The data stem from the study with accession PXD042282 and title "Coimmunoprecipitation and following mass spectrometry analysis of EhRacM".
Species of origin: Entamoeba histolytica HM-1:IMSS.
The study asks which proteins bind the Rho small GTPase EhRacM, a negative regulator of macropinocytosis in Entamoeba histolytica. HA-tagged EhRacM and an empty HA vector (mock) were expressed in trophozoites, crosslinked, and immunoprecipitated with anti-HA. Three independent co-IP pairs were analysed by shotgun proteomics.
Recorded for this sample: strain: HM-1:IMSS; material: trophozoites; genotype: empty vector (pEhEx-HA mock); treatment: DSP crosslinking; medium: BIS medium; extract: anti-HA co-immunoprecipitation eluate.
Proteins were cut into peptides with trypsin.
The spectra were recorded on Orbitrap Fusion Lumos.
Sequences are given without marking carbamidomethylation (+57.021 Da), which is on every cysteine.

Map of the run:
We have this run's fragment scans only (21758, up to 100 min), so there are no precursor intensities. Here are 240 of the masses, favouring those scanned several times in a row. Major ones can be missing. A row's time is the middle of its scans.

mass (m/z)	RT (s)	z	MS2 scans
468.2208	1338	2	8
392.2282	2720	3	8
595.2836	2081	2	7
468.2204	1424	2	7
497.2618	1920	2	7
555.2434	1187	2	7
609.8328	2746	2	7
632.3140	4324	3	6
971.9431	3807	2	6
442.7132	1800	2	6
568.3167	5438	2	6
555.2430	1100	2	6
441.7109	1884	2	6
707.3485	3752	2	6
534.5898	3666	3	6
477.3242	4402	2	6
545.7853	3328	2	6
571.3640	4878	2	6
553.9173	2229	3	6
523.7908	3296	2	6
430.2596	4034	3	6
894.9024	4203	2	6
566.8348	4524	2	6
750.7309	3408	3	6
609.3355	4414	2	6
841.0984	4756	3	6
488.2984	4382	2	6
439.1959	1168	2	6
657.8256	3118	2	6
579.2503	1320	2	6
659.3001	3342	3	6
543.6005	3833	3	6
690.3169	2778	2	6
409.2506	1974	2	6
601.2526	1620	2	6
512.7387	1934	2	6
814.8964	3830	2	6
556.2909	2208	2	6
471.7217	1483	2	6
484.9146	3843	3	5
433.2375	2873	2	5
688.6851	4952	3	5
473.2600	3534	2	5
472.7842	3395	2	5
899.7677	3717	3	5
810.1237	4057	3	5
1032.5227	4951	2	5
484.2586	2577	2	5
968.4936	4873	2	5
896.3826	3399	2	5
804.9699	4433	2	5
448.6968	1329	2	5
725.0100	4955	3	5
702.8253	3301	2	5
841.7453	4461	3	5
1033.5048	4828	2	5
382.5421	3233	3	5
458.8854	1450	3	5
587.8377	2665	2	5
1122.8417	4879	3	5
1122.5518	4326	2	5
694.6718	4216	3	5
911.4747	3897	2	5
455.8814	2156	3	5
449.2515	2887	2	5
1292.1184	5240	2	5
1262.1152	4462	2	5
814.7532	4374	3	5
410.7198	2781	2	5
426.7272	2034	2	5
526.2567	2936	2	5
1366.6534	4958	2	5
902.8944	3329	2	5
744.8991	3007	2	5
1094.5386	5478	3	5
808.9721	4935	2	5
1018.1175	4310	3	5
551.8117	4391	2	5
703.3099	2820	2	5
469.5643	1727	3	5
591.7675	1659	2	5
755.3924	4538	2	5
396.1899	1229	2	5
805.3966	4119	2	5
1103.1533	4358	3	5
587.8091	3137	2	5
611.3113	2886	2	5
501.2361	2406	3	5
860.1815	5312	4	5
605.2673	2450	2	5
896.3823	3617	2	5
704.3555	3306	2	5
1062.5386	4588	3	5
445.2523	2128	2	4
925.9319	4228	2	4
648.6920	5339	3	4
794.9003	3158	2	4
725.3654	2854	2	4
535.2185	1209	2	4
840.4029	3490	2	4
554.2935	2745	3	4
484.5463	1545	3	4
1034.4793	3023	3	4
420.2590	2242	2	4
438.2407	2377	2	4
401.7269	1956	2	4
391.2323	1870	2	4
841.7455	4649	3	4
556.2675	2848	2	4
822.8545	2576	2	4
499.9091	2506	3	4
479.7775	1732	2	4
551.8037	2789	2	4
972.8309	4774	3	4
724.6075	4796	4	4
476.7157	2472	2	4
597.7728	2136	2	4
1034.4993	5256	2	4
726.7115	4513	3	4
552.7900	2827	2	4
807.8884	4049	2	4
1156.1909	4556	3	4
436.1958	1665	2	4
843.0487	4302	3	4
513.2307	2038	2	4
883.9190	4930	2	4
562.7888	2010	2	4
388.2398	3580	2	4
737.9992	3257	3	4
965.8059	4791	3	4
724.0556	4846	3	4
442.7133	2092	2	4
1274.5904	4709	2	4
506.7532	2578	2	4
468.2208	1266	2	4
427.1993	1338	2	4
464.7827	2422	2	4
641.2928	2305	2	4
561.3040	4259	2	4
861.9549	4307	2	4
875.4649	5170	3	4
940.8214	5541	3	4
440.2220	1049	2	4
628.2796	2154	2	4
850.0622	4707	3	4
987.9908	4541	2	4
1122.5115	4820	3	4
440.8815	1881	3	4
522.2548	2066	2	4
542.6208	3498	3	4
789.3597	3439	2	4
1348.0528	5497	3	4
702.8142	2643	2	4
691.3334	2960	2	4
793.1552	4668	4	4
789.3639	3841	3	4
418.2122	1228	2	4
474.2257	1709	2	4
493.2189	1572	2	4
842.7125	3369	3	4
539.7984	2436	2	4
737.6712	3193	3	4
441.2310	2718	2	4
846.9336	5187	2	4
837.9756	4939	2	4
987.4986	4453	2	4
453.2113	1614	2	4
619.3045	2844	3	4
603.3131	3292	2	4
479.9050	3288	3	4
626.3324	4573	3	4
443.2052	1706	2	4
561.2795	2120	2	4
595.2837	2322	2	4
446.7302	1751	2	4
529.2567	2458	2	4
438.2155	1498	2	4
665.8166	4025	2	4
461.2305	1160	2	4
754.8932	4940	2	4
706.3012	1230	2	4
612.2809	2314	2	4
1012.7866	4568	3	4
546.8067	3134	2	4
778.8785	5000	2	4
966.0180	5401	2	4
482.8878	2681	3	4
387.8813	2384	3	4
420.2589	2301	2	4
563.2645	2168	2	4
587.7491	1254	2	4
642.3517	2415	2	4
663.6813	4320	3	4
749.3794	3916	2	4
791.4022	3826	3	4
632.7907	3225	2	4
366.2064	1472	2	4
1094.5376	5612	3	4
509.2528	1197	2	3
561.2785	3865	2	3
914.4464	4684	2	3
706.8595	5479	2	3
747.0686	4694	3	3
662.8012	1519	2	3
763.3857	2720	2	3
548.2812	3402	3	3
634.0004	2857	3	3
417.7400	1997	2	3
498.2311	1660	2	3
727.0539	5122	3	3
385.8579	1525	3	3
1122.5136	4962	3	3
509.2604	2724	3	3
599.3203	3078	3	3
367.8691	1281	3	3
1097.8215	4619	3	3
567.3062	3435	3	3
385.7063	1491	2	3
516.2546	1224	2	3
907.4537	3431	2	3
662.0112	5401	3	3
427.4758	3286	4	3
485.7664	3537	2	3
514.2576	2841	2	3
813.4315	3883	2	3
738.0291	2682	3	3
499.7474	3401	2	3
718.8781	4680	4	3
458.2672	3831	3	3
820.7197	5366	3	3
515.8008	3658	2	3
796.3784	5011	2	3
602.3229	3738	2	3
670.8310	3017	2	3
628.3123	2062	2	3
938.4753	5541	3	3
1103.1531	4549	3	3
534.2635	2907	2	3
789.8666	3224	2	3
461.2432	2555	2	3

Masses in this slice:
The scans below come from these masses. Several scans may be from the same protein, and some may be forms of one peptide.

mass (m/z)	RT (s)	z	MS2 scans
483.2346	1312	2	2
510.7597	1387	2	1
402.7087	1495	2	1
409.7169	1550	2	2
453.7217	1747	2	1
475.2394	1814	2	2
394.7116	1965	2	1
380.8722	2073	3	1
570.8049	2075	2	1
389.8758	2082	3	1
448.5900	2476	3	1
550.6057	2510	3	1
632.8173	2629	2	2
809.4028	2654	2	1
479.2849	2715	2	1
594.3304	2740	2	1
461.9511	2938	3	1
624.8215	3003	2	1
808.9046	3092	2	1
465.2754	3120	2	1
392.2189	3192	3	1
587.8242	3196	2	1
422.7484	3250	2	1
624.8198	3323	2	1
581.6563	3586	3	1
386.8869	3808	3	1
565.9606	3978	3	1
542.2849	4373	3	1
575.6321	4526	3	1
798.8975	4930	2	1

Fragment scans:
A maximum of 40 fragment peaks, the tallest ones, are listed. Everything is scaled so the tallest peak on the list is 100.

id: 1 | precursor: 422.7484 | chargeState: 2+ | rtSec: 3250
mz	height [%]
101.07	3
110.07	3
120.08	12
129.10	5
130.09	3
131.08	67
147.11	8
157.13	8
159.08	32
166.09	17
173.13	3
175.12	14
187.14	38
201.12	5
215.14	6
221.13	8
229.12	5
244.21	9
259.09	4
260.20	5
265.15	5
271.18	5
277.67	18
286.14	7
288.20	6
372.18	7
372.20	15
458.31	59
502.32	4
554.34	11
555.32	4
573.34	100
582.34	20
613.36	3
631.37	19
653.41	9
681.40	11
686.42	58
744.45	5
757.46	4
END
Assignments: 175.12: y1 +R, 288.20: y2 +I, 458.31: y4 +GL, 573.34: y5 +D, 686.42: y6 +I, 757.46: y7 +A, 159.08: b2 +SA, 271.18: y2-NH3, 555.32: y5-H2O, 131.08: a2, 201.12: int ID-CO, 229.12: int ID, 286.14: int IDG
Assignment: SAIDGLIR
P(correct): 99%
From: Uncharacterized protein (EHI_194550, C4LZW6)

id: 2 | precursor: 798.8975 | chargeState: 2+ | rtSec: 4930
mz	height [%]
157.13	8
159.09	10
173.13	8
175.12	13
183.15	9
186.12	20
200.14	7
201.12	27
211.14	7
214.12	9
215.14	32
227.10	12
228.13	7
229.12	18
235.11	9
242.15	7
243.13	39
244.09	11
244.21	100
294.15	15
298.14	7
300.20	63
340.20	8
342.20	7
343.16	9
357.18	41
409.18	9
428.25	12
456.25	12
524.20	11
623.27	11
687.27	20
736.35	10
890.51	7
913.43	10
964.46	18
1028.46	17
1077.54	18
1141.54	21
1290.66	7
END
Assignments: 294.15: y2 +M[+15.9949]K, 409.18: y3 +D, 524.20: y4 +D, 687.27: y5 +Y, 913.43: y7 +IL, 1028.46: y8 +D, 1141.54: y9 +L, 243.13: b2 +IE, 357.18: b3 +N, 456.25: b4 +V, 623.27: y5-CH4SO, 736.35: y6-CH4SO, 964.46: y8-CH4SO, 1077.54: y9-CH4SO, 1290.66: y11-CH4SO, 215.14: a2, 428.25: a4, 342.20: int LDI, 343.16: int ENV
Assignment: IENVLDILYDDM[+15.9949]K
P(correct): 99%
From: Uncharacterized protein (EHI_194550, C4LZW6)

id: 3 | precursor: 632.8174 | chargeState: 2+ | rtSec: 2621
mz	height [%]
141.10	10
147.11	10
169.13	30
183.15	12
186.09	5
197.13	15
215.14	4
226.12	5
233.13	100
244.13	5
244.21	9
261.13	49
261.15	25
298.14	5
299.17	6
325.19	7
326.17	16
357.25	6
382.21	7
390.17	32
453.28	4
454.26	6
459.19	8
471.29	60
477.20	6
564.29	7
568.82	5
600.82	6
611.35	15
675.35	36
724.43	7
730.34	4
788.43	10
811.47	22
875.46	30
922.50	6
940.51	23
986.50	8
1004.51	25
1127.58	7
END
Assignments: 147.11: y1 +K, 261.15: y2 +N, 471.29: y4 +PI, 675.35: y6 +GM[+15.9949], 788.43: y7 +I, 875.46: y8 +S, 1004.51: y9 +E, 261.13: b2 +M[+15.9949]L, 390.17: b3 +E, 477.20: b4 +S, 244.13: y2-NH3, 453.28: y4-H2O, 454.26: y4-NH3, 611.35: y6-CH4SO, 724.43: y7-CH4SO, 811.47: y8-CH4SO, 940.51: y9-CH4SO, 986.50: y9-H2O, 197.13: b2-CH4SO, 326.17: b3-CH4SO, 459.19: b4-H2O, 730.34: b7-CH4SO, 233.13: a2, 600.82: precursor-CH4SO^2, 325.19: int PIN
Assignment: M[+15.9949]LESIGM[+15.9949]PINK
P(correct): 99%
From: 40S ribosomal protein S17, putative (EHI_135060, C4M0Z2)

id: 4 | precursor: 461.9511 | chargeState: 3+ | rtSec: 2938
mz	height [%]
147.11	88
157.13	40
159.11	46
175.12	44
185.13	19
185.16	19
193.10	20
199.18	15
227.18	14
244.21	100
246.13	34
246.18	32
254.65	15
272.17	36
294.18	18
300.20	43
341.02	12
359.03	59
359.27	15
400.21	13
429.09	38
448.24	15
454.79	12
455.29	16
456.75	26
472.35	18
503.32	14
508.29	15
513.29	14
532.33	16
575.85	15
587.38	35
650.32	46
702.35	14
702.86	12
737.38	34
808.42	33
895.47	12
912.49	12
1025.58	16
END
Assignments: 147.11: y1 +K, 246.18: y2 +V, 359.27: y3 +I, 472.35: y4 +I, 508.29: b4, 254.65: b4^2, 400.21: b6^2 +QY, 912.49: b7 +L, 456.75: b7^2, 1025.58: b8 +I, 513.29: b8^2, 895.47: b7-NH3, 448.24: b7-NH3^2, 503.32: int YLII
Assignment: KLEHQYLIIVK
P(correct): 99%
From: Uncharacterized protein (EHI_194550, C4LZW6)

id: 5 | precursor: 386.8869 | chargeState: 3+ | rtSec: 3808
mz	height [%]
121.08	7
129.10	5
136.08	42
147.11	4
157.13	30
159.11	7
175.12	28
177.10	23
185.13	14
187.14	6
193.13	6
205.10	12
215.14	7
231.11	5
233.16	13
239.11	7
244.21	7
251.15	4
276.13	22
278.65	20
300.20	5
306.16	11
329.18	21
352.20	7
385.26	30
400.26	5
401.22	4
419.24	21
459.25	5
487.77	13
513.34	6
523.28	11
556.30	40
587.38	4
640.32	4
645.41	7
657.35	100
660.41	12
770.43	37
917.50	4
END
Assignments: 175.12: y1 +R, 306.16: y2 +M, 419.24: y3 +L, 556.30: y4 +H, 278.65: y4^2, 657.35: y5 +T, 329.18: y5^2, 770.43: y6 +I, 917.50: y7 +F, 459.25: y7^2, 487.77: y8^2 +G, 523.28: y9^2 +A, 185.13: b2 +IA, 640.32: y5-NH3, 157.13: a2, 177.10: int GF-CO, 187.14: int IT-CO, 205.10: int GF, 215.14: int IT, 239.11: int TH, 251.15: int HL, 276.13: int AGF, 352.20: int ITH
Assignment: IAGFITHLMR
P(correct): 99%
From: 40S ribosomal protein S17, putative (EHI_135060, C4M0Z2)

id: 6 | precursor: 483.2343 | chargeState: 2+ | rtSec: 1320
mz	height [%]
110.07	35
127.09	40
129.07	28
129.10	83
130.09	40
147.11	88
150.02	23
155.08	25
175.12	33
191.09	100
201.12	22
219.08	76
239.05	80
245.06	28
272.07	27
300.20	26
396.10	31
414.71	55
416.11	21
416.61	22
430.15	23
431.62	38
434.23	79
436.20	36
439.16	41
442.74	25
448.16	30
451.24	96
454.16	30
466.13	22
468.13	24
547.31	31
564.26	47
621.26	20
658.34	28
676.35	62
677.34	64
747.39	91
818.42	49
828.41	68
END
Assignments: 147.11: y1 +K, 434.23: y4 +ASE, 547.31: y5 +I, 676.35: y6 +E, 747.39: y7 +A, 818.42: y8 +A, 219.08: b2 +M[+15.9949]A, 129.10: y1-H2O, 130.09: y1-NH3, 658.34: y6-H2O, 155.08: b2-CH4SO, 191.09: a2, 451.24: precursor-CH4SO^2
Assignment: M[+15.9949]AAEIASEK
P(correct): 99%
From: Uncharacterized protein (EHI_194550, C4LZW6)

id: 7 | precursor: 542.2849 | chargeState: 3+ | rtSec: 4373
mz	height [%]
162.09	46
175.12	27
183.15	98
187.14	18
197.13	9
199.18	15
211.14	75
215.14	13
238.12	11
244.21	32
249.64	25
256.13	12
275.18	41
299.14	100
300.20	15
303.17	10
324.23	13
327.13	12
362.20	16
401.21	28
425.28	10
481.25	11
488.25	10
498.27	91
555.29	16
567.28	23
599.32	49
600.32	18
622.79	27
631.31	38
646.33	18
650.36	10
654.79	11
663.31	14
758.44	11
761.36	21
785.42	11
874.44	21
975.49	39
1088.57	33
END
Assignments: 362.20: y3 +TNK, 646.33: y5 +FH, 761.36: y6 +D, 874.44: y7 +L, 975.49: y8 +T, 488.25: y8^2, 1088.57: y9 +L, 327.13: b2 +YY, 481.25: y4-H2O, 299.14: a2, 324.23: int PLL, 425.28: int PLLT
Assignment: YYPLLTLDFHTNK
P(correct): 99%
From: 40S ribosomal protein S17, putative (EHI_135060, C4M0Z2)

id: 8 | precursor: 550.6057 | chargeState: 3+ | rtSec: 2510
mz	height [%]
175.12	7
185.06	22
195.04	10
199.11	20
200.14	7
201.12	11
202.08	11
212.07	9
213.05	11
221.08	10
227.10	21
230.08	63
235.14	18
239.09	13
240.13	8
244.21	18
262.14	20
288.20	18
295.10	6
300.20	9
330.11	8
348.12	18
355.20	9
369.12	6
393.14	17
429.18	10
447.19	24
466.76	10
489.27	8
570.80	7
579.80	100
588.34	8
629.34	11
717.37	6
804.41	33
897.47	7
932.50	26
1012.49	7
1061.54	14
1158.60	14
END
Assignments: 262.14: y2 +DK, 489.27: y4 +NI, 588.34: y5 +V, 717.37: y6 +E, 804.41: y7 +S, 932.50: y8 +K, 466.76: y8^2, 1061.54: y9 +E, 1158.60: y10 +P, 579.80: y10^2, 629.34: y11^2 +V, 230.08: b2 +DN, 393.14: b3 +Y, 570.80: y10-H2O^2, 212.07: b2-H2O, 213.05: b2-NH3, 202.08: a2, 199.11: int PE-CO, 227.10: int PE, 355.20: int PEK
Assignment: DNYVPEKSEVNIDK
P(correct): 99%
From: 40S ribosomal protein S17, putative (EHI_135060, C4M0Z2)

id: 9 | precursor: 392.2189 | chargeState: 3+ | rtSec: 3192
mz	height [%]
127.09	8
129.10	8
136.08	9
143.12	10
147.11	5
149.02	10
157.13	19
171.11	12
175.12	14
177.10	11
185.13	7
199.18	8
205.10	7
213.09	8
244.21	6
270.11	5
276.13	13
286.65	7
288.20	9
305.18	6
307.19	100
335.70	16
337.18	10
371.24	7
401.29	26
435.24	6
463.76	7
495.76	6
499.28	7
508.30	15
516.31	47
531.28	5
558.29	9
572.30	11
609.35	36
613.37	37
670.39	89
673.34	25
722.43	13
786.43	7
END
Relative to scan 5, this peptide measures about 16.00 Da heavier. The peaks in common include that scan's b2 and y1. Moved by the same mass, divided by the ion's charge: that scan's y3 to 435.24, y4 to 572.30, y4^2 to 286.65, y5 to 673.34, y5^2 to 337.18.
Assignments: 175.12: y1 +R, 435.24: y3 +LM[+15.9949], 572.30: y4 +H, 286.65: y4^2, 673.34: y5 +T, 337.18: y5^2, 786.43: y6 +I, 495.76: y8^2 +GF, 531.28: y9^2 +A, 185.13: b2 +IA, 371.24: y3-CH4SO, 508.30: y4-CH4SO, 609.35: y5-CH4SO, 305.18: y5-CH4SO^2, 722.43: y6-CH4SO, 463.76: y8-CH4SO^2, 499.28: y9-CH4SO^2, 157.13: a2
Assignment: IAGFITHLM[+15.9949]R
P(correct): 99%
From: 40S ribosomal protein S17, putative (EHI_135060, C4M0Z2)
Probable second peptide in the scan: LGPDILR, 2+, precursor 392.24. Ions: 171.11: b2, 288.20: y2, 401.29: y3, 516.31: y4, 613.37: y5, 670.39: y6

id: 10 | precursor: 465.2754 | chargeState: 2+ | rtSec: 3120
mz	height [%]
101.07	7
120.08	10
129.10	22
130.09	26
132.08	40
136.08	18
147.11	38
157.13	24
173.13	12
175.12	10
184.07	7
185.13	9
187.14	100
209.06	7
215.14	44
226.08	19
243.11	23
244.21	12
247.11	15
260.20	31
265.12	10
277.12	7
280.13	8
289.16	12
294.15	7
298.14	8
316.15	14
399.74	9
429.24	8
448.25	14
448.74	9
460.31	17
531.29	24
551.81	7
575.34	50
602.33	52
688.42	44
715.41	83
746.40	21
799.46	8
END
Assignments: 175.12: y1 +R, 289.16: y2 +N, 531.29: y4 +LE, 602.33: y5 +A, 715.41: y6 +L, 215.14: b2 +TL, 187.14: a2
Assignment: TLLALENR
P(correct): 99%
From: Uncharacterized protein (EHI_194550, C4LZW6)

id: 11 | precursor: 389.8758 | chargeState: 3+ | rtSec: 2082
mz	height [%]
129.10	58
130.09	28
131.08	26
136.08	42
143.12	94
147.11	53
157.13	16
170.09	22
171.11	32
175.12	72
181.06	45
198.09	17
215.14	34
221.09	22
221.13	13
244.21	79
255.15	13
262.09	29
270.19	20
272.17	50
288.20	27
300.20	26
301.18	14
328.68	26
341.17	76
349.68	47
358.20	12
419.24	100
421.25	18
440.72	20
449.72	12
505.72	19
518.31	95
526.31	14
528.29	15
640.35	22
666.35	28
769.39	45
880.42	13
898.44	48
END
Assignments: 175.12: y1 +R, 288.20: y2 +I, 526.31: y4 +TH, 640.35: y5 +N, 769.39: y6 +E, 898.44: y7 +E, 449.72: y7^2, 880.42: b8, 270.19: y2-H2O, 255.15: y4-NH3^2, 129.10: a2
Assignment: VGLEENTHIR
P(correct): 99%
From: a variant or close relative of Uncharacterized protein (EHI_194550, C4LZW6)

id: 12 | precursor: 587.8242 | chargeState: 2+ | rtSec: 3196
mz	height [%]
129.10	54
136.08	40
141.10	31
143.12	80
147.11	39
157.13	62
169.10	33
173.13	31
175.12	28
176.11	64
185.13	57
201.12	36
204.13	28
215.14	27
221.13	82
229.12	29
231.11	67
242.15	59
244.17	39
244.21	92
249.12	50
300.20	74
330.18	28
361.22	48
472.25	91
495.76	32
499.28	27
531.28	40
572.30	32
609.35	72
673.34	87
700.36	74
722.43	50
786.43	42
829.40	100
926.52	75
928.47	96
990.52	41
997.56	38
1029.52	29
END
Same neutral mass as scan 9, in a different charge state and at about the same time. The peaks in common include scan 9's b2, y1, y4, y5, y6, y8^2 and y9^2.
Assignments: 175.12: y1 +R, 572.30: y4 +HLM[+15.9949], 673.34: y5 +T, 786.43: y6 +I, 990.52: y8 +GF, 495.76: y8^2, 531.28: y9^2 +A, 185.13: b2 +IA, 242.15: b3 +G, 609.35: y5-CH4SO, 722.43: y6-CH4SO, 926.52: y8-CH4SO, 997.56: y9-CH4SO, 499.28: y9-CH4SO^2, 157.13: a2
Assignment: IAGFITHLM[+15.9949]R
P(correct): 99%
From: 40S ribosomal protein S17, putative (EHI_135060, C4M0Z2)
Probable second peptide in the scan: FTVELDGPNGK, 2+, precursor 588.80. Ions: 147.11: y1, 204.13: y2, 249.12: b2, 472.25: y5, 700.36: y7, 829.40: y8, 928.47: y9, 1029.52: y10

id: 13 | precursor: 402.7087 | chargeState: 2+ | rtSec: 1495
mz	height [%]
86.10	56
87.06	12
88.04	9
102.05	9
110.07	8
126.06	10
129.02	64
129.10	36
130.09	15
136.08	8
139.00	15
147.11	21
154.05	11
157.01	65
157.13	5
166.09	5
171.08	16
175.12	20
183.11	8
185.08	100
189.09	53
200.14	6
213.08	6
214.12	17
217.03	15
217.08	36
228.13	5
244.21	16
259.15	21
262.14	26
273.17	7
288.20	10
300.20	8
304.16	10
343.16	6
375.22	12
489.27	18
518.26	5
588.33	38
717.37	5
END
Relative to scan 8, the neutral mass is about 845.39 Da lighter. Recurring here: that scan's y2, y4, y5 and y6.
Assignments: 147.11: y1 +K, 262.14: y2 +D, 375.22: y3 +I, 489.27: y4 +N, 588.33: y5 +V, 717.37: y6 +E, 217.08: b2 +SE, 129.10: y1-H2O, 130.09: y1-NH3, 189.09: a2, 343.16: int EVN, 86.10: immonium L/I, 87.06: immonium N, 88.04: immonium D, 102.05: immonium E
Assignment: SEVNIDK
P(correct): 99%
From: 40S ribosomal protein S17, putative (EHI_135060, C4M0Z2)

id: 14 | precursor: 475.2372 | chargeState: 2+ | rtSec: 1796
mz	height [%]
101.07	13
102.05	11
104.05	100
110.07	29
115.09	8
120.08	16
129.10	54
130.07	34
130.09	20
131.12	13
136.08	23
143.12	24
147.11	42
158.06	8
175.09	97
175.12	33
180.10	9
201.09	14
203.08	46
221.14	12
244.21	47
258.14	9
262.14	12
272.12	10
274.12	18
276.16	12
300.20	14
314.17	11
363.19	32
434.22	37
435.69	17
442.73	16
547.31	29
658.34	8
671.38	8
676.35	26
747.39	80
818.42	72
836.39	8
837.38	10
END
Relative to scan 6, the neutral mass is about 15.99 Da lighter. Recurring here: scan 6's y1, y4, y5, y6, y7 and y8. Shifted by that mass: scan 6's b2 to 203.08.
Assignments: 147.11: y1 +K, 276.16: y2 +E, 363.19: y3 +S, 434.22: y4 +A, 547.31: y5 +I, 676.35: y6 +E, 747.39: y7 +A, 818.42: y8 +A, 203.08: b2 +MA, 274.12: b3 +A, 129.10: y1-H2O, 130.09: y1-NH3, 258.14: y2-H2O, 658.34: y6-H2O, 175.09: a2, 201.09: int AE, 272.12: int AAE, 314.17: int AEI, 102.05: immonium E, 104.05: immonium M
Assignment: MAAEIASEK
P(correct): 99%
From: Uncharacterized protein (EHI_194550, C4LZW6)

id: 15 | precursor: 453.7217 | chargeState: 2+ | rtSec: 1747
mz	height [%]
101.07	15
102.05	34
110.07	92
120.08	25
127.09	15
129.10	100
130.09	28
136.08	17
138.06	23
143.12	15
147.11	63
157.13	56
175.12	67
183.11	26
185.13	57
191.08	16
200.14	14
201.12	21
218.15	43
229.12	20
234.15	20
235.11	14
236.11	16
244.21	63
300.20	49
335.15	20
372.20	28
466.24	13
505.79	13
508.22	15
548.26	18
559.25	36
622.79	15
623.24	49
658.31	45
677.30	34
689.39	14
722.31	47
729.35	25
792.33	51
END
Assignments: 175.12: y1 +R, 508.22: y4 +M[+15.9949]AD, 623.24: y5 +D, 722.31: y6 +V, 185.13: b2 +LA, 559.25: y5-CH4SO, 658.31: y6-CH4SO, 729.35: y7-CH4SO, 157.13: a2
Assignment: LAVDM[+15.9949]ADR
P(correct): 99%
From: a variant or close relative of Uncharacterized protein (EHI_194550, C4LZW6)

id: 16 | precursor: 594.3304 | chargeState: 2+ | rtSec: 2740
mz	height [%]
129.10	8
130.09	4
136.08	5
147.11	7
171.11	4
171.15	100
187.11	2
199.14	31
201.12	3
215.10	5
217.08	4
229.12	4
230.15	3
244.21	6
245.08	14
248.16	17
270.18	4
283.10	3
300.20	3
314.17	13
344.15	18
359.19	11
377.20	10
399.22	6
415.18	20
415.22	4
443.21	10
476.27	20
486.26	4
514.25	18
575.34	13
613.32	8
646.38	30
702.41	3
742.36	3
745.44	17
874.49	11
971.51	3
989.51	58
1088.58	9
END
Assignments: 147.11: y1 +K, 248.16: y2 +T, 377.20: y3 +E, 476.27: y4 +V, 575.34: y5 +V, 646.38: y6 +A, 745.44: y7 +V, 874.49: y8 +E, 989.51: y9 +D, 1088.58: y10 +V, 199.14: b2 +VV, 314.17: b3 +D, 443.21: b4 +E, 613.32: b6 +VA, 129.10: y1-H2O, 130.09: y1-NH3, 230.15: y2-H2O, 359.19: y3-H2O, 971.51: y9-H2O, 486.26: y9-H2O^2, 171.15: a2, 415.22: a4, 171.11: int VA, 187.11: int VD-CO, 201.12: int EV-CO, 215.10: int VD, 217.08: int DE-CO, 229.12: int EV, 245.08: int DE, 270.18: int VAV, 344.15: int VDE, 399.22: int EVAV, 415.18: int DEVA
Assignment: VVDEVAVVETK
P(correct): 99%
From: 40S ribosomal protein S17, putative (EHI_135060, C4M0Z2)

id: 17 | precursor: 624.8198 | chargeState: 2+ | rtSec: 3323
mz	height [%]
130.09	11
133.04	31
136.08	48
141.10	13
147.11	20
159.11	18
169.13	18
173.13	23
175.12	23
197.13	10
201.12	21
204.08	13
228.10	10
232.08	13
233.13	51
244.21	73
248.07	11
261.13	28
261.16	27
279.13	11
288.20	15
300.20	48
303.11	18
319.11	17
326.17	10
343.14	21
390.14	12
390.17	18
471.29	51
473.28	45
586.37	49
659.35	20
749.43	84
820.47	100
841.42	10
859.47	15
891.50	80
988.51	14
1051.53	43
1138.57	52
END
Against scan 3, the neutral mass is about 16.00 Da lighter. The peaks in common include that scan's b2, b3, y1, y2 and y4. Shifted by that mass: that scan's y6 to 659.35, y8 to 859.47, y9 to 988.51.
Assignments: 147.11: y1 +K, 261.16: y2 +N, 471.29: y4 +PI, 659.35: y6 +GM, 859.47: y8 +SI, 988.51: y9 +E, 261.13: b2 +M[+15.9949]L, 390.17: b3 +E, 130.09: y1-NH3, 197.13: b2-CH4SO, 326.17: b3-CH4SO, 233.13: a2
Assignment: M[+15.9949]LESIGMPINK
P(correct): 99%
From: 40S ribosomal protein S17, putative (EHI_135060, C4M0Z2)

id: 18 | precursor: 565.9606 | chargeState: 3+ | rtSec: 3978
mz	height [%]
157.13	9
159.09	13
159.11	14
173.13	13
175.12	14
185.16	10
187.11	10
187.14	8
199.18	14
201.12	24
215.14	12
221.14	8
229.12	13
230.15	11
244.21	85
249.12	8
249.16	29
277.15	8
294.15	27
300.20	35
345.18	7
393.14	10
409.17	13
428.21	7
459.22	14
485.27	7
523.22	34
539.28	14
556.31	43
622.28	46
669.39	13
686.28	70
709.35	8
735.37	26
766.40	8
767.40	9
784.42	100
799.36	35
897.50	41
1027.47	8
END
Assignments: 294.15: y2 +M[+15.9949]K, 409.17: y3 +D, 523.22: y4 +N, 686.28: y5 +Y, 799.36: y6 +L, 1027.47: y8 +DI, 485.27: b4, 556.31: b5 +A, 669.39: b6 +L, 784.42: b7 +D, 897.50: b8 +I, 230.15: y2-CH4SO, 345.18: y3-CH4SO, 459.22: y4-CH4SO, 622.28: y5-CH4SO, 735.37: y6-CH4SO, 539.28: b5-NH3, 767.40: b7-NH3, 201.12: int LD-CO, 229.12: int LD, 249.16: int LY-CO, 277.15: int LY, 393.14: int YND, 428.21: int IENA
Assignment: KIENALDILYNDM[+15.9949]K
P(correct): 99%
From: a variant or close relative of Uncharacterized protein (EHI_194550, C4LZW6)

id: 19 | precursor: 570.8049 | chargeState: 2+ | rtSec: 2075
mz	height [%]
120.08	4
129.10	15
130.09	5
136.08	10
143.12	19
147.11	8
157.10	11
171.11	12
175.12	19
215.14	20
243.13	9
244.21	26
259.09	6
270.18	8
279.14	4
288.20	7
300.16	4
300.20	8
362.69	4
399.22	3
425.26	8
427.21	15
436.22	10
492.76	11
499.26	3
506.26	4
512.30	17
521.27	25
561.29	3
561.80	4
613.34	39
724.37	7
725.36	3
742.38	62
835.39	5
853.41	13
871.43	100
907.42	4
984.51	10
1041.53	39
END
Assignments: 175.12: y1 +R, 288.20: y2 +I, 425.26: y3 +H, 512.30: y4 +S, 613.34: y5 +T, 742.38: y6 +E, 871.43: y7 +E, 436.22: y7^2, 984.51: y8 +I, 492.76: y8^2, 1041.53: y9 +G, 521.27: y9^2, 157.10: b2 +VG, 270.18: b3 +I, 399.22: b4 +E, 853.41: b8, 724.37: y6-H2O, 725.36: y6-NH3, 362.69: y6-H2O^2, 835.39: b8-H2O, 129.10: a2, 561.80: precursor-H2O^2, 143.12: int GI-CO, 171.11: int GI, 215.14: int IE-CO, 243.13: int IE, 259.09: int EE, 300.16: int GIE
Assignment: VGIEETSHIR
P(correct): 99%
From: Uncharacterized protein (EHI_194550, C4LZW6)

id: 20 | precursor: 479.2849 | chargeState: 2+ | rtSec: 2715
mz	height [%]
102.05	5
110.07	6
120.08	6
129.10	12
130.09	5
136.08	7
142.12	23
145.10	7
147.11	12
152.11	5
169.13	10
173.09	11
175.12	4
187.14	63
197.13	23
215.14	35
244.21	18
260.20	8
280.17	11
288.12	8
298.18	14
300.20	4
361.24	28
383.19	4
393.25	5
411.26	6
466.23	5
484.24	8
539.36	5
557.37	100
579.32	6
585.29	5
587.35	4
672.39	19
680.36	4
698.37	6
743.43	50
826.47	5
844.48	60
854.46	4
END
Assignments: 147.11: y1 +K, 260.20: y2 +L, 361.24: y3 +T, 557.37: y5 +PV, 672.39: y6 +D, 743.43: y7 +A, 844.48: y8 +T, 215.14: b2 +IT, 698.37: b7, 129.10: y1-H2O, 130.09: y1-NH3, 539.36: y5-H2O, 826.47: y8-H2O, 197.13: b2-H2O, 383.19: b4-H2O, 579.32: b6-H2O, 680.36: b7-H2O, 187.14: a2, 145.10: int TA-CO, 173.09: int TA, 280.17: int PVT-H2O, 288.12: int TAD, 298.18: int PVT, 411.26: int PVTL
Assignment: ITADPVTLK
P(correct): 99%
From: 40S ribosomal protein S17, putative (EHI_135060, C4M0Z2)

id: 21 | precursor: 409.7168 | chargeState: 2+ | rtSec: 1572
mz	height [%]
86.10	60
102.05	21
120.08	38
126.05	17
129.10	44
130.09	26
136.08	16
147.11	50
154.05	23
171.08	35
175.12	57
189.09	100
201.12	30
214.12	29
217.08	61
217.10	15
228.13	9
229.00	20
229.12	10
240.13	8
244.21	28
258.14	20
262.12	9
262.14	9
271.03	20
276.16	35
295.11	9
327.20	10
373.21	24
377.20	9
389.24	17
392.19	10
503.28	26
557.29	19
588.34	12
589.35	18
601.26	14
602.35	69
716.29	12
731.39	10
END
Assignments: 147.11: y1 +K, 276.16: y2 +E, 389.24: y3 +I, 503.28: y4 +N, 602.35: y5 +V, 731.39: y6 +E, 217.08: b2 +SE, 129.10: y1-H2O, 130.09: y1-NH3, 258.14: y2-H2O, 189.09: a2, 201.12: int EV-CO, 214.12: int VN, 228.13: int NI, 229.12: int EV, 327.20: int VNI, 86.10: immonium L/I, 102.05: immonium E
Assignment: SEVNIEK
P(correct): 99%
From: a variant or close relative of 40S ribosomal protein S17, putative (EHI_135060, C4M0Z2)

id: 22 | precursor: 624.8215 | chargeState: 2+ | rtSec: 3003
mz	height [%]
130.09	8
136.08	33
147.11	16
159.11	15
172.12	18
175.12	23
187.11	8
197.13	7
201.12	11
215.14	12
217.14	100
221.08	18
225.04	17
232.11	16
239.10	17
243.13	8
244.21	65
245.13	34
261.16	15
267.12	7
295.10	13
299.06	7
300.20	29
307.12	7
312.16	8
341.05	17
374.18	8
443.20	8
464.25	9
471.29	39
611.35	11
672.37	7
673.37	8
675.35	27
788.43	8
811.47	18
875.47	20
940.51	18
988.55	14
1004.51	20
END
Same precursor as scan 17, but 5 min earlier. A modification may sit on another residue here, which would move the fragments between the two sites. The peaks in common include scan 17's y1, y2 and y4.
Assignments: 147.11: y1 +K, 261.16: y2 +N, 471.29: y4 +PI, 675.35: y6 +GM[+15.9949], 788.43: y7 +I, 875.47: y8 +S, 1004.51: y9 +E, 245.13: b2 +ML, 374.18: b3 +E, 130.09: y1-NH3, 611.35: y6-CH4SO, 811.47: y8-CH4SO, 940.51: y9-CH4SO, 443.20: b4-H2O, 217.14: a2, 201.12: int SI, 215.14: int LE-CO, 243.13: int LE
Assignment: MLESIGM[+15.9949]PINK
P(correct): 99%
From: 40S ribosomal protein S17, putative (EHI_135060, C4M0Z2)

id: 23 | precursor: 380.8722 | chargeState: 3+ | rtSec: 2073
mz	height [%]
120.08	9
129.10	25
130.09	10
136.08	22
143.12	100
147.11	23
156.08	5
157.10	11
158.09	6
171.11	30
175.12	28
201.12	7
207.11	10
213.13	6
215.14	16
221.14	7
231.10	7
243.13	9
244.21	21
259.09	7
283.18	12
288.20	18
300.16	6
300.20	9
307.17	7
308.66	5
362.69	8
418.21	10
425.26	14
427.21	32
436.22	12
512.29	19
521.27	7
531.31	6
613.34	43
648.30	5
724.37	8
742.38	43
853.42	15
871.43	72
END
The same neutral mass as scan 19, in a different charge state and at about the same time. Shared peaks include scan 19's y2, y3, y4, y5, y6, y7, y7^2 and y9^2.
Assignments: 175.12: y1 +R, 288.20: y2 +I, 425.26: y3 +H, 213.13: y3^2, 512.29: y4 +S, 613.34: y5 +T, 307.17: y5^2, 742.38: y6 +E, 871.43: y7 +E, 436.22: y7^2, 521.27: y9^2 +GI, 157.10: b2 +VG, 158.09: y1-NH3, 724.37: y6-H2O, 362.69: y6-H2O^2, 129.10: a2, 143.12: int GI-CO, 171.11: int GI, 215.14: int IE-CO, 231.10: int ET, 243.13: int IE, 259.09: int EE, 300.16: int GIE
Assignment: VGIEETSHIR
P(correct): 99%
From: Uncharacterized protein (EHI_194550, C4LZW6)

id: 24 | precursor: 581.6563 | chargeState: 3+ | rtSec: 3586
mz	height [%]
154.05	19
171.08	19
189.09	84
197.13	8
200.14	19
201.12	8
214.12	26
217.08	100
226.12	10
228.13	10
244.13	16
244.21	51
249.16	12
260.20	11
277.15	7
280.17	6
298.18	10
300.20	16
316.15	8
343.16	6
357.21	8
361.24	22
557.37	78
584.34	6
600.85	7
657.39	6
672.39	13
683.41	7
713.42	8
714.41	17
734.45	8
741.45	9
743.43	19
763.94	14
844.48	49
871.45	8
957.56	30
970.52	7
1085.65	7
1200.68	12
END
Relative to scan 20, this peptide measures about 785.39 Da heavier. The peaks in common include scan 20's y2, y3, y5, y6, y7 and y8.
Assignments: 260.20: y2 +LK, 361.24: y3 +T, 557.37: y5 +PV, 672.39: y6 +D, 743.43: y7 +A, 844.48: y8 +T, 957.56: y9 +I, 1085.65: y10 +K, 1200.68: y11 +D, 600.85: y11^2, 657.39: y12^2 +I, 714.41: y13^2 +N, 763.94: y14^2 +V, 217.08: b2 +SE, 316.15: b3 +V, 189.09: a2, 197.13: int PV, 200.14: int NI-CO, 201.12: int VT, 214.12: int VN, 228.13: int NI, 244.13: int DK, 280.17: int PVT-H2O, 298.18: int PVT, 343.16: int EVN, 357.21: int IDK
Assignment: SEVNIDKITADPVTLK
P(correct): 99%
From: 40S ribosomal protein S17, putative (EHI_135060, C4M0Z2)

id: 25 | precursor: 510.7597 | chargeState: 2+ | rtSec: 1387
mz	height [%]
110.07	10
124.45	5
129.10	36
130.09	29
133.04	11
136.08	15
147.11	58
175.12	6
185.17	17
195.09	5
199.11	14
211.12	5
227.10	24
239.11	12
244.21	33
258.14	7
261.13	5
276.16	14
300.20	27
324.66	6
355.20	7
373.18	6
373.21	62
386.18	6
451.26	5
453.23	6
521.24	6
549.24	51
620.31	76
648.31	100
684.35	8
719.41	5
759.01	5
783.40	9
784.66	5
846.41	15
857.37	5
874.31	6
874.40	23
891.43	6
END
Assignments: 147.11: y1 +K, 276.16: y2 +E, 373.21: y3 +P, 386.18: b3 +RDN, 549.24: b4 +Y, 648.31: b5 +V, 324.66: b5^2, 373.18: b6^2 +P, 874.40: b7 +E, 129.10: y1-H2O, 130.09: y1-NH3, 258.14: y2-H2O, 355.20: y3-H2O, 846.41: y7-H2O, 857.37: b7-NH3, 521.24: a4, 620.31: a5, 199.11: int PE-CO, 227.10: int PE, 136.08: immonium Y
Assignment: RDNYVPEK
P(correct): 99%
From: 40S ribosomal protein S17, putative (EHI_135060, C4M0Z2)

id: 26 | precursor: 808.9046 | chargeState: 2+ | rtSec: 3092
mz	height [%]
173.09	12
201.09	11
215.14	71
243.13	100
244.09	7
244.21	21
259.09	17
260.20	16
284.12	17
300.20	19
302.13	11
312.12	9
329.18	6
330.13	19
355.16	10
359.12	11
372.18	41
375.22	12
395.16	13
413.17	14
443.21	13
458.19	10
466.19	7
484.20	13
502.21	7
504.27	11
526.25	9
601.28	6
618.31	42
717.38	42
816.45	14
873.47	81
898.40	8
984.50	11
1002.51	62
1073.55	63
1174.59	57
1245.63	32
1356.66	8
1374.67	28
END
Assignments: 260.20: y2 +IK, 375.22: y3 +D, 504.27: y4 +E, 618.31: y5 +N, 717.38: y6 +V, 816.45: y7 +V, 873.47: y8 +G, 1002.51: y9 +E, 1073.55: y10 +A, 1174.59: y11 +T, 1245.63: y12 +A, 1374.67: y13 +E, 243.13: b2 +IE, 372.18: b3 +E, 443.21: b4 +A, 601.28: y5-NH3, 984.50: y9-H2O, 1356.66: y13-H2O, 526.25: b5-H2O, 215.14: a2, 173.09: int AT, 201.09: int EA, 244.09: int NE, 259.09: int EE, 284.12: int EAT-H2O, 302.13: int EAT, 312.12: int EEA-H2O, 330.13: int EEA, 359.12: int NED, 458.19: int VNED
Assignment: IEEATAEGVVNEDIK
P(correct): 99%
From: Uncharacterized protein (EHI_194550, C4LZW6)

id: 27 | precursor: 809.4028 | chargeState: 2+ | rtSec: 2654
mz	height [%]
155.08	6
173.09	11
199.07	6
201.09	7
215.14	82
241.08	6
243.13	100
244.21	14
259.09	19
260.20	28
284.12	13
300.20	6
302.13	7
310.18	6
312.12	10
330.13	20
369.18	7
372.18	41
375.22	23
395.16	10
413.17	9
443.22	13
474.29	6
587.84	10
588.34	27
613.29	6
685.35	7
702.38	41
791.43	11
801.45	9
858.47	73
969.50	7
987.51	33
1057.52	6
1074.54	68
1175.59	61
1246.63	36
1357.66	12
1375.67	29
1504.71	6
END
Assignments: 260.20: y2 +IK, 375.22: y3 +D, 474.29: y4 +V, 588.34: y5 +N, 702.38: y6 +N, 801.45: y7 +V, 858.47: y8 +G, 987.51: y9 +E, 1074.54: y10 +S, 1175.59: y11 +T, 1246.63: y12 +A, 1375.67: y13 +E, 1504.71: y14 +E, 243.13: b2 +IE, 372.18: b3 +E, 685.35: y6-NH3, 969.50: y9-H2O, 1057.52: y10-NH3, 1357.66: y13-H2O, 613.29: b6-H2O, 215.14: a2, 155.08: int AT-H2O, 173.09: int AT, 201.09: int EA, 241.08: int EE-H2O, 259.09: int EE, 284.12: int EAT-H2O, 302.13: int EAT, 312.12: int EEA-H2O, 330.13: int EEA
Assignment: IEEATSEGVNNVDIK
P(correct): 99%
From: a variant or close relative of Uncharacterized protein (EHI_194550, C4LZW6)

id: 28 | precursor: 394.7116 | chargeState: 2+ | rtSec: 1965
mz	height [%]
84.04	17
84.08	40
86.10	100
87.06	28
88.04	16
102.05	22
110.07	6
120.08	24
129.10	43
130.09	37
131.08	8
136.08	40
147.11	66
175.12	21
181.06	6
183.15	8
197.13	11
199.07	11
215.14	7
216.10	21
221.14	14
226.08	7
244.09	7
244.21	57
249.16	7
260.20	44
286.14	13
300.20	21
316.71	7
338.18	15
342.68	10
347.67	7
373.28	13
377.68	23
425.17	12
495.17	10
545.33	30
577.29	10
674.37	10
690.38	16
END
Assignments: 147.11: y1 +K, 260.20: y2 +L, 373.28: y3 +I, 545.33: y5 +GD, 674.37: y6 +E, 244.09: b2 +NE, 129.10: y1-H2O, 130.09: y1-NH3, 226.08: b2-H2O, 87.06: a1, 216.10: a2, 286.14: int GDI, 84.04: immonium E-H2O, 84.08: immonium K-NH3, 86.10: immonium L/I, 88.04: immonium D, 102.05: immonium E
Assignment: NEGDILK
P(correct): 95%
From: Uncharacterized protein (EHI_194550, C4LZW6)

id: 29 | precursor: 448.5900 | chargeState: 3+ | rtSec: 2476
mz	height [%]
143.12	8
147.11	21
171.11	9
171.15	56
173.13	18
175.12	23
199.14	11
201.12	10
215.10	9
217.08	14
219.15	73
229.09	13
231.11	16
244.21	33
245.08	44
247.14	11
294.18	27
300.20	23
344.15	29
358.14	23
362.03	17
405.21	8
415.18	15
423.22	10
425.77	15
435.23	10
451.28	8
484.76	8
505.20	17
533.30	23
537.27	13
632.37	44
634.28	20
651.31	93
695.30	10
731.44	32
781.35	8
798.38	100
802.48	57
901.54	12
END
Compared with scan 16, this peptide measures about 156.10 Da heavier. The peaks in common include scan 16's b2. Shifted by that mass: that scan's y3 to 533.30 (y4 here), y4 to 632.37 (y5 here), y5 to 731.44 (y6 here), y6 to 802.48 (y7 here), y7 to 901.54 (y8 here).
Assignments: 175.12: y1 +R, 533.30: y4 +ETK, 632.37: y5 +V, 731.44: y6 +V, 802.48: y7 +A, 901.54: y8 +V, 451.28: y8^2, 199.14: b2 +VV, 171.15: a2, 344.15: int VDE, 415.18: int DEVA
Assignment: VVDEVAVVETKR
P(correct): 99%
From: 40S ribosomal protein S17, putative (EHI_135060, C4M0Z2)
Probable second peptide in the scan: VFNNEFK, 2+, precursor 449.23. Ions: 147.11: y1, 247.14: b2, 294.18: y2, 423.22: y3, 537.27: y4, 651.31: y5, 798.38: y6

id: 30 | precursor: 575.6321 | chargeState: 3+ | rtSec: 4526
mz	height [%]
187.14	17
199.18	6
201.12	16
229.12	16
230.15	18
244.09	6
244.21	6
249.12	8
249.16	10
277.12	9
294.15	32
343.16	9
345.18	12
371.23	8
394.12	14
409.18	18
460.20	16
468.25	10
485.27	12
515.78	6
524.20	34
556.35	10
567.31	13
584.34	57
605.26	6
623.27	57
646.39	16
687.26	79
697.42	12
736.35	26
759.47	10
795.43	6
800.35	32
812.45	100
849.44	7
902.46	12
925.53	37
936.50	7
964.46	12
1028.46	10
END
Relative to scan 2, the neutral mass is about 128.09 Da heavier. The peaks in common include scan 2's y2, y3, y4, y5 and y8. Shifted by that mass: scan 2's b2 to 371.23 (b3 here), b3 to 485.27 (b4 here), b4 to 584.34 (b5 here).
Assignments: 294.15: y2 +M[+15.9949]K, 409.18: y3 +D, 524.20: y4 +D, 687.26: y5 +Y, 800.35: y6 +L, 1028.46: y8 +DI, 371.23: b3 +KIE, 485.27: b4 +N, 584.34: b5 +V, 697.42: b6 +L, 812.45: b7 +D, 925.53: b8 +I, 230.15: y2-CH4SO, 277.12: y2-NH3, 345.18: y3-CH4SO, 460.20: y4-CH4SO, 623.27: y5-CH4SO, 736.35: y6-CH4SO, 849.44: y7-CH4SO, 964.46: y8-CH4SO, 468.25: b4-NH3, 567.31: b5-NH3, 795.43: b7-NH3, 556.35: a5, 201.12: int LD-CO, 229.12: int LD, 244.09: int EN, 343.16: int ENV, 394.12: int YDD
Assignment: KIENVLDILYDDM[+15.9949]K
P(correct): 99%
From: Uncharacterized protein (EHI_194550, C4LZW6)

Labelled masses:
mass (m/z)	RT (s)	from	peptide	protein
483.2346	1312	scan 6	M[+15.9949]AAEIASEK	Uncharacterized protein (C4LZW6)
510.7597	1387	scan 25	RDNYVPEK	40S ribosomal protein S17, putative (C4M0Z2)
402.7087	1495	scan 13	SEVNIDK	40S ribosomal protein S17, putative (C4M0Z2)
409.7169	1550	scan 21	SEVNIEK	a variant or close relative of 40S ribosomal protein S17, putative (C4M0Z2)
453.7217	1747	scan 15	LAVDM[+15.9949]ADR	a variant or close relative of Uncharacterized protein (C4LZW6)
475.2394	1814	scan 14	MAAEIASEK	Uncharacterized protein (C4LZW6)
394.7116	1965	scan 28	NEGDILK	Uncharacterized protein (C4LZW6)
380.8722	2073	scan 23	VGIEETSHIR	Uncharacterized protein (C4LZW6)
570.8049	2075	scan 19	VGIEETSHIR	Uncharacterized protein (C4LZW6)
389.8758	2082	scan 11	VGLEENTHIR	a variant or close relative of Uncharacterized protein (C4LZW6)
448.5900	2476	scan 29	VVDEVAVVETKR	40S ribosomal protein S17, putative (C4M0Z2)
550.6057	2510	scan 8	DNYVPEKSEVNIDK	40S ribosomal protein S17, putative (C4M0Z2)
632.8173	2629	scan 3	M[+15.9949]LESIGM[+15.9949]PINK	40S ribosomal protein S17, putative (C4M0Z2)
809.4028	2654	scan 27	IEEATSEGVNNVDIK	a variant or close relative of Uncharacterized protein (C4LZW6)
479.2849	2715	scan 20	ITADPVTLK	40S ribosomal protein S17, putative (C4M0Z2)
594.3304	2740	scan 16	VVDEVAVVETK	40S ribosomal protein S17, putative (C4M0Z2)
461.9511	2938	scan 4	KLEHQYLIIVK	Uncharacterized protein (C4LZW6)
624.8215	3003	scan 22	MLESIGM[+15.9949]PINK	40S ribosomal protein S17, putative (C4M0Z2)
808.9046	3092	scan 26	IEEATAEGVVNEDIK	Uncharacterized protein (C4LZW6)
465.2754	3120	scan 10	TLLALENR	Uncharacterized protein (C4LZW6)
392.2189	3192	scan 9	IAGFITHLM[+15.9949]R	40S ribosomal protein S17, putative (C4M0Z2)
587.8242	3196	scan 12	IAGFITHLM[+15.9949]R	40S ribosomal protein S17, putative (C4M0Z2)
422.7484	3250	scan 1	SAIDGLIR	Uncharacterized protein (C4LZW6)
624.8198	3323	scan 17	M[+15.9949]LESIGMPINK	40S ribosomal protein S17, putative (C4M0Z2)
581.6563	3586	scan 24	SEVNIDKITADPVTLK	40S ribosomal protein S17, putative (C4M0Z2)
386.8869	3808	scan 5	IAGFITHLMR	40S ribosomal protein S17, putative (C4M0Z2)
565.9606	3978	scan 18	KIENALDILYNDM[+15.9949]K	a variant or close relative of Uncharacterized protein (C4LZW6)
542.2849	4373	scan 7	YYPLLTLDFHTNK	40S ribosomal protein S17, putative (C4M0Z2)
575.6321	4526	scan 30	KIENVLDILYDDM[+15.9949]K	Uncharacterized protein (C4LZW6)
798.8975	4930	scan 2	IENVLDILYDDM[+15.9949]K	Uncharacterized protein (C4LZW6)

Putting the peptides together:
- Scans 1, 2, 4, 6, 10, 11, 14, 15, 18, 19, 23, 26, 27, 28 and 30: 13 peptides of Uncharacterized protein (EHI_194550, C4LZW6) or of its close relatives.
- Scans 3, 5, 7, 8, 9, 12, 13, 16, 17, 20, 21, 22, 24, 25 and 29: 11 peptides of 40S ribosomal protein S17, putative (EHI_135060, C4M0Z2) or of its close relatives.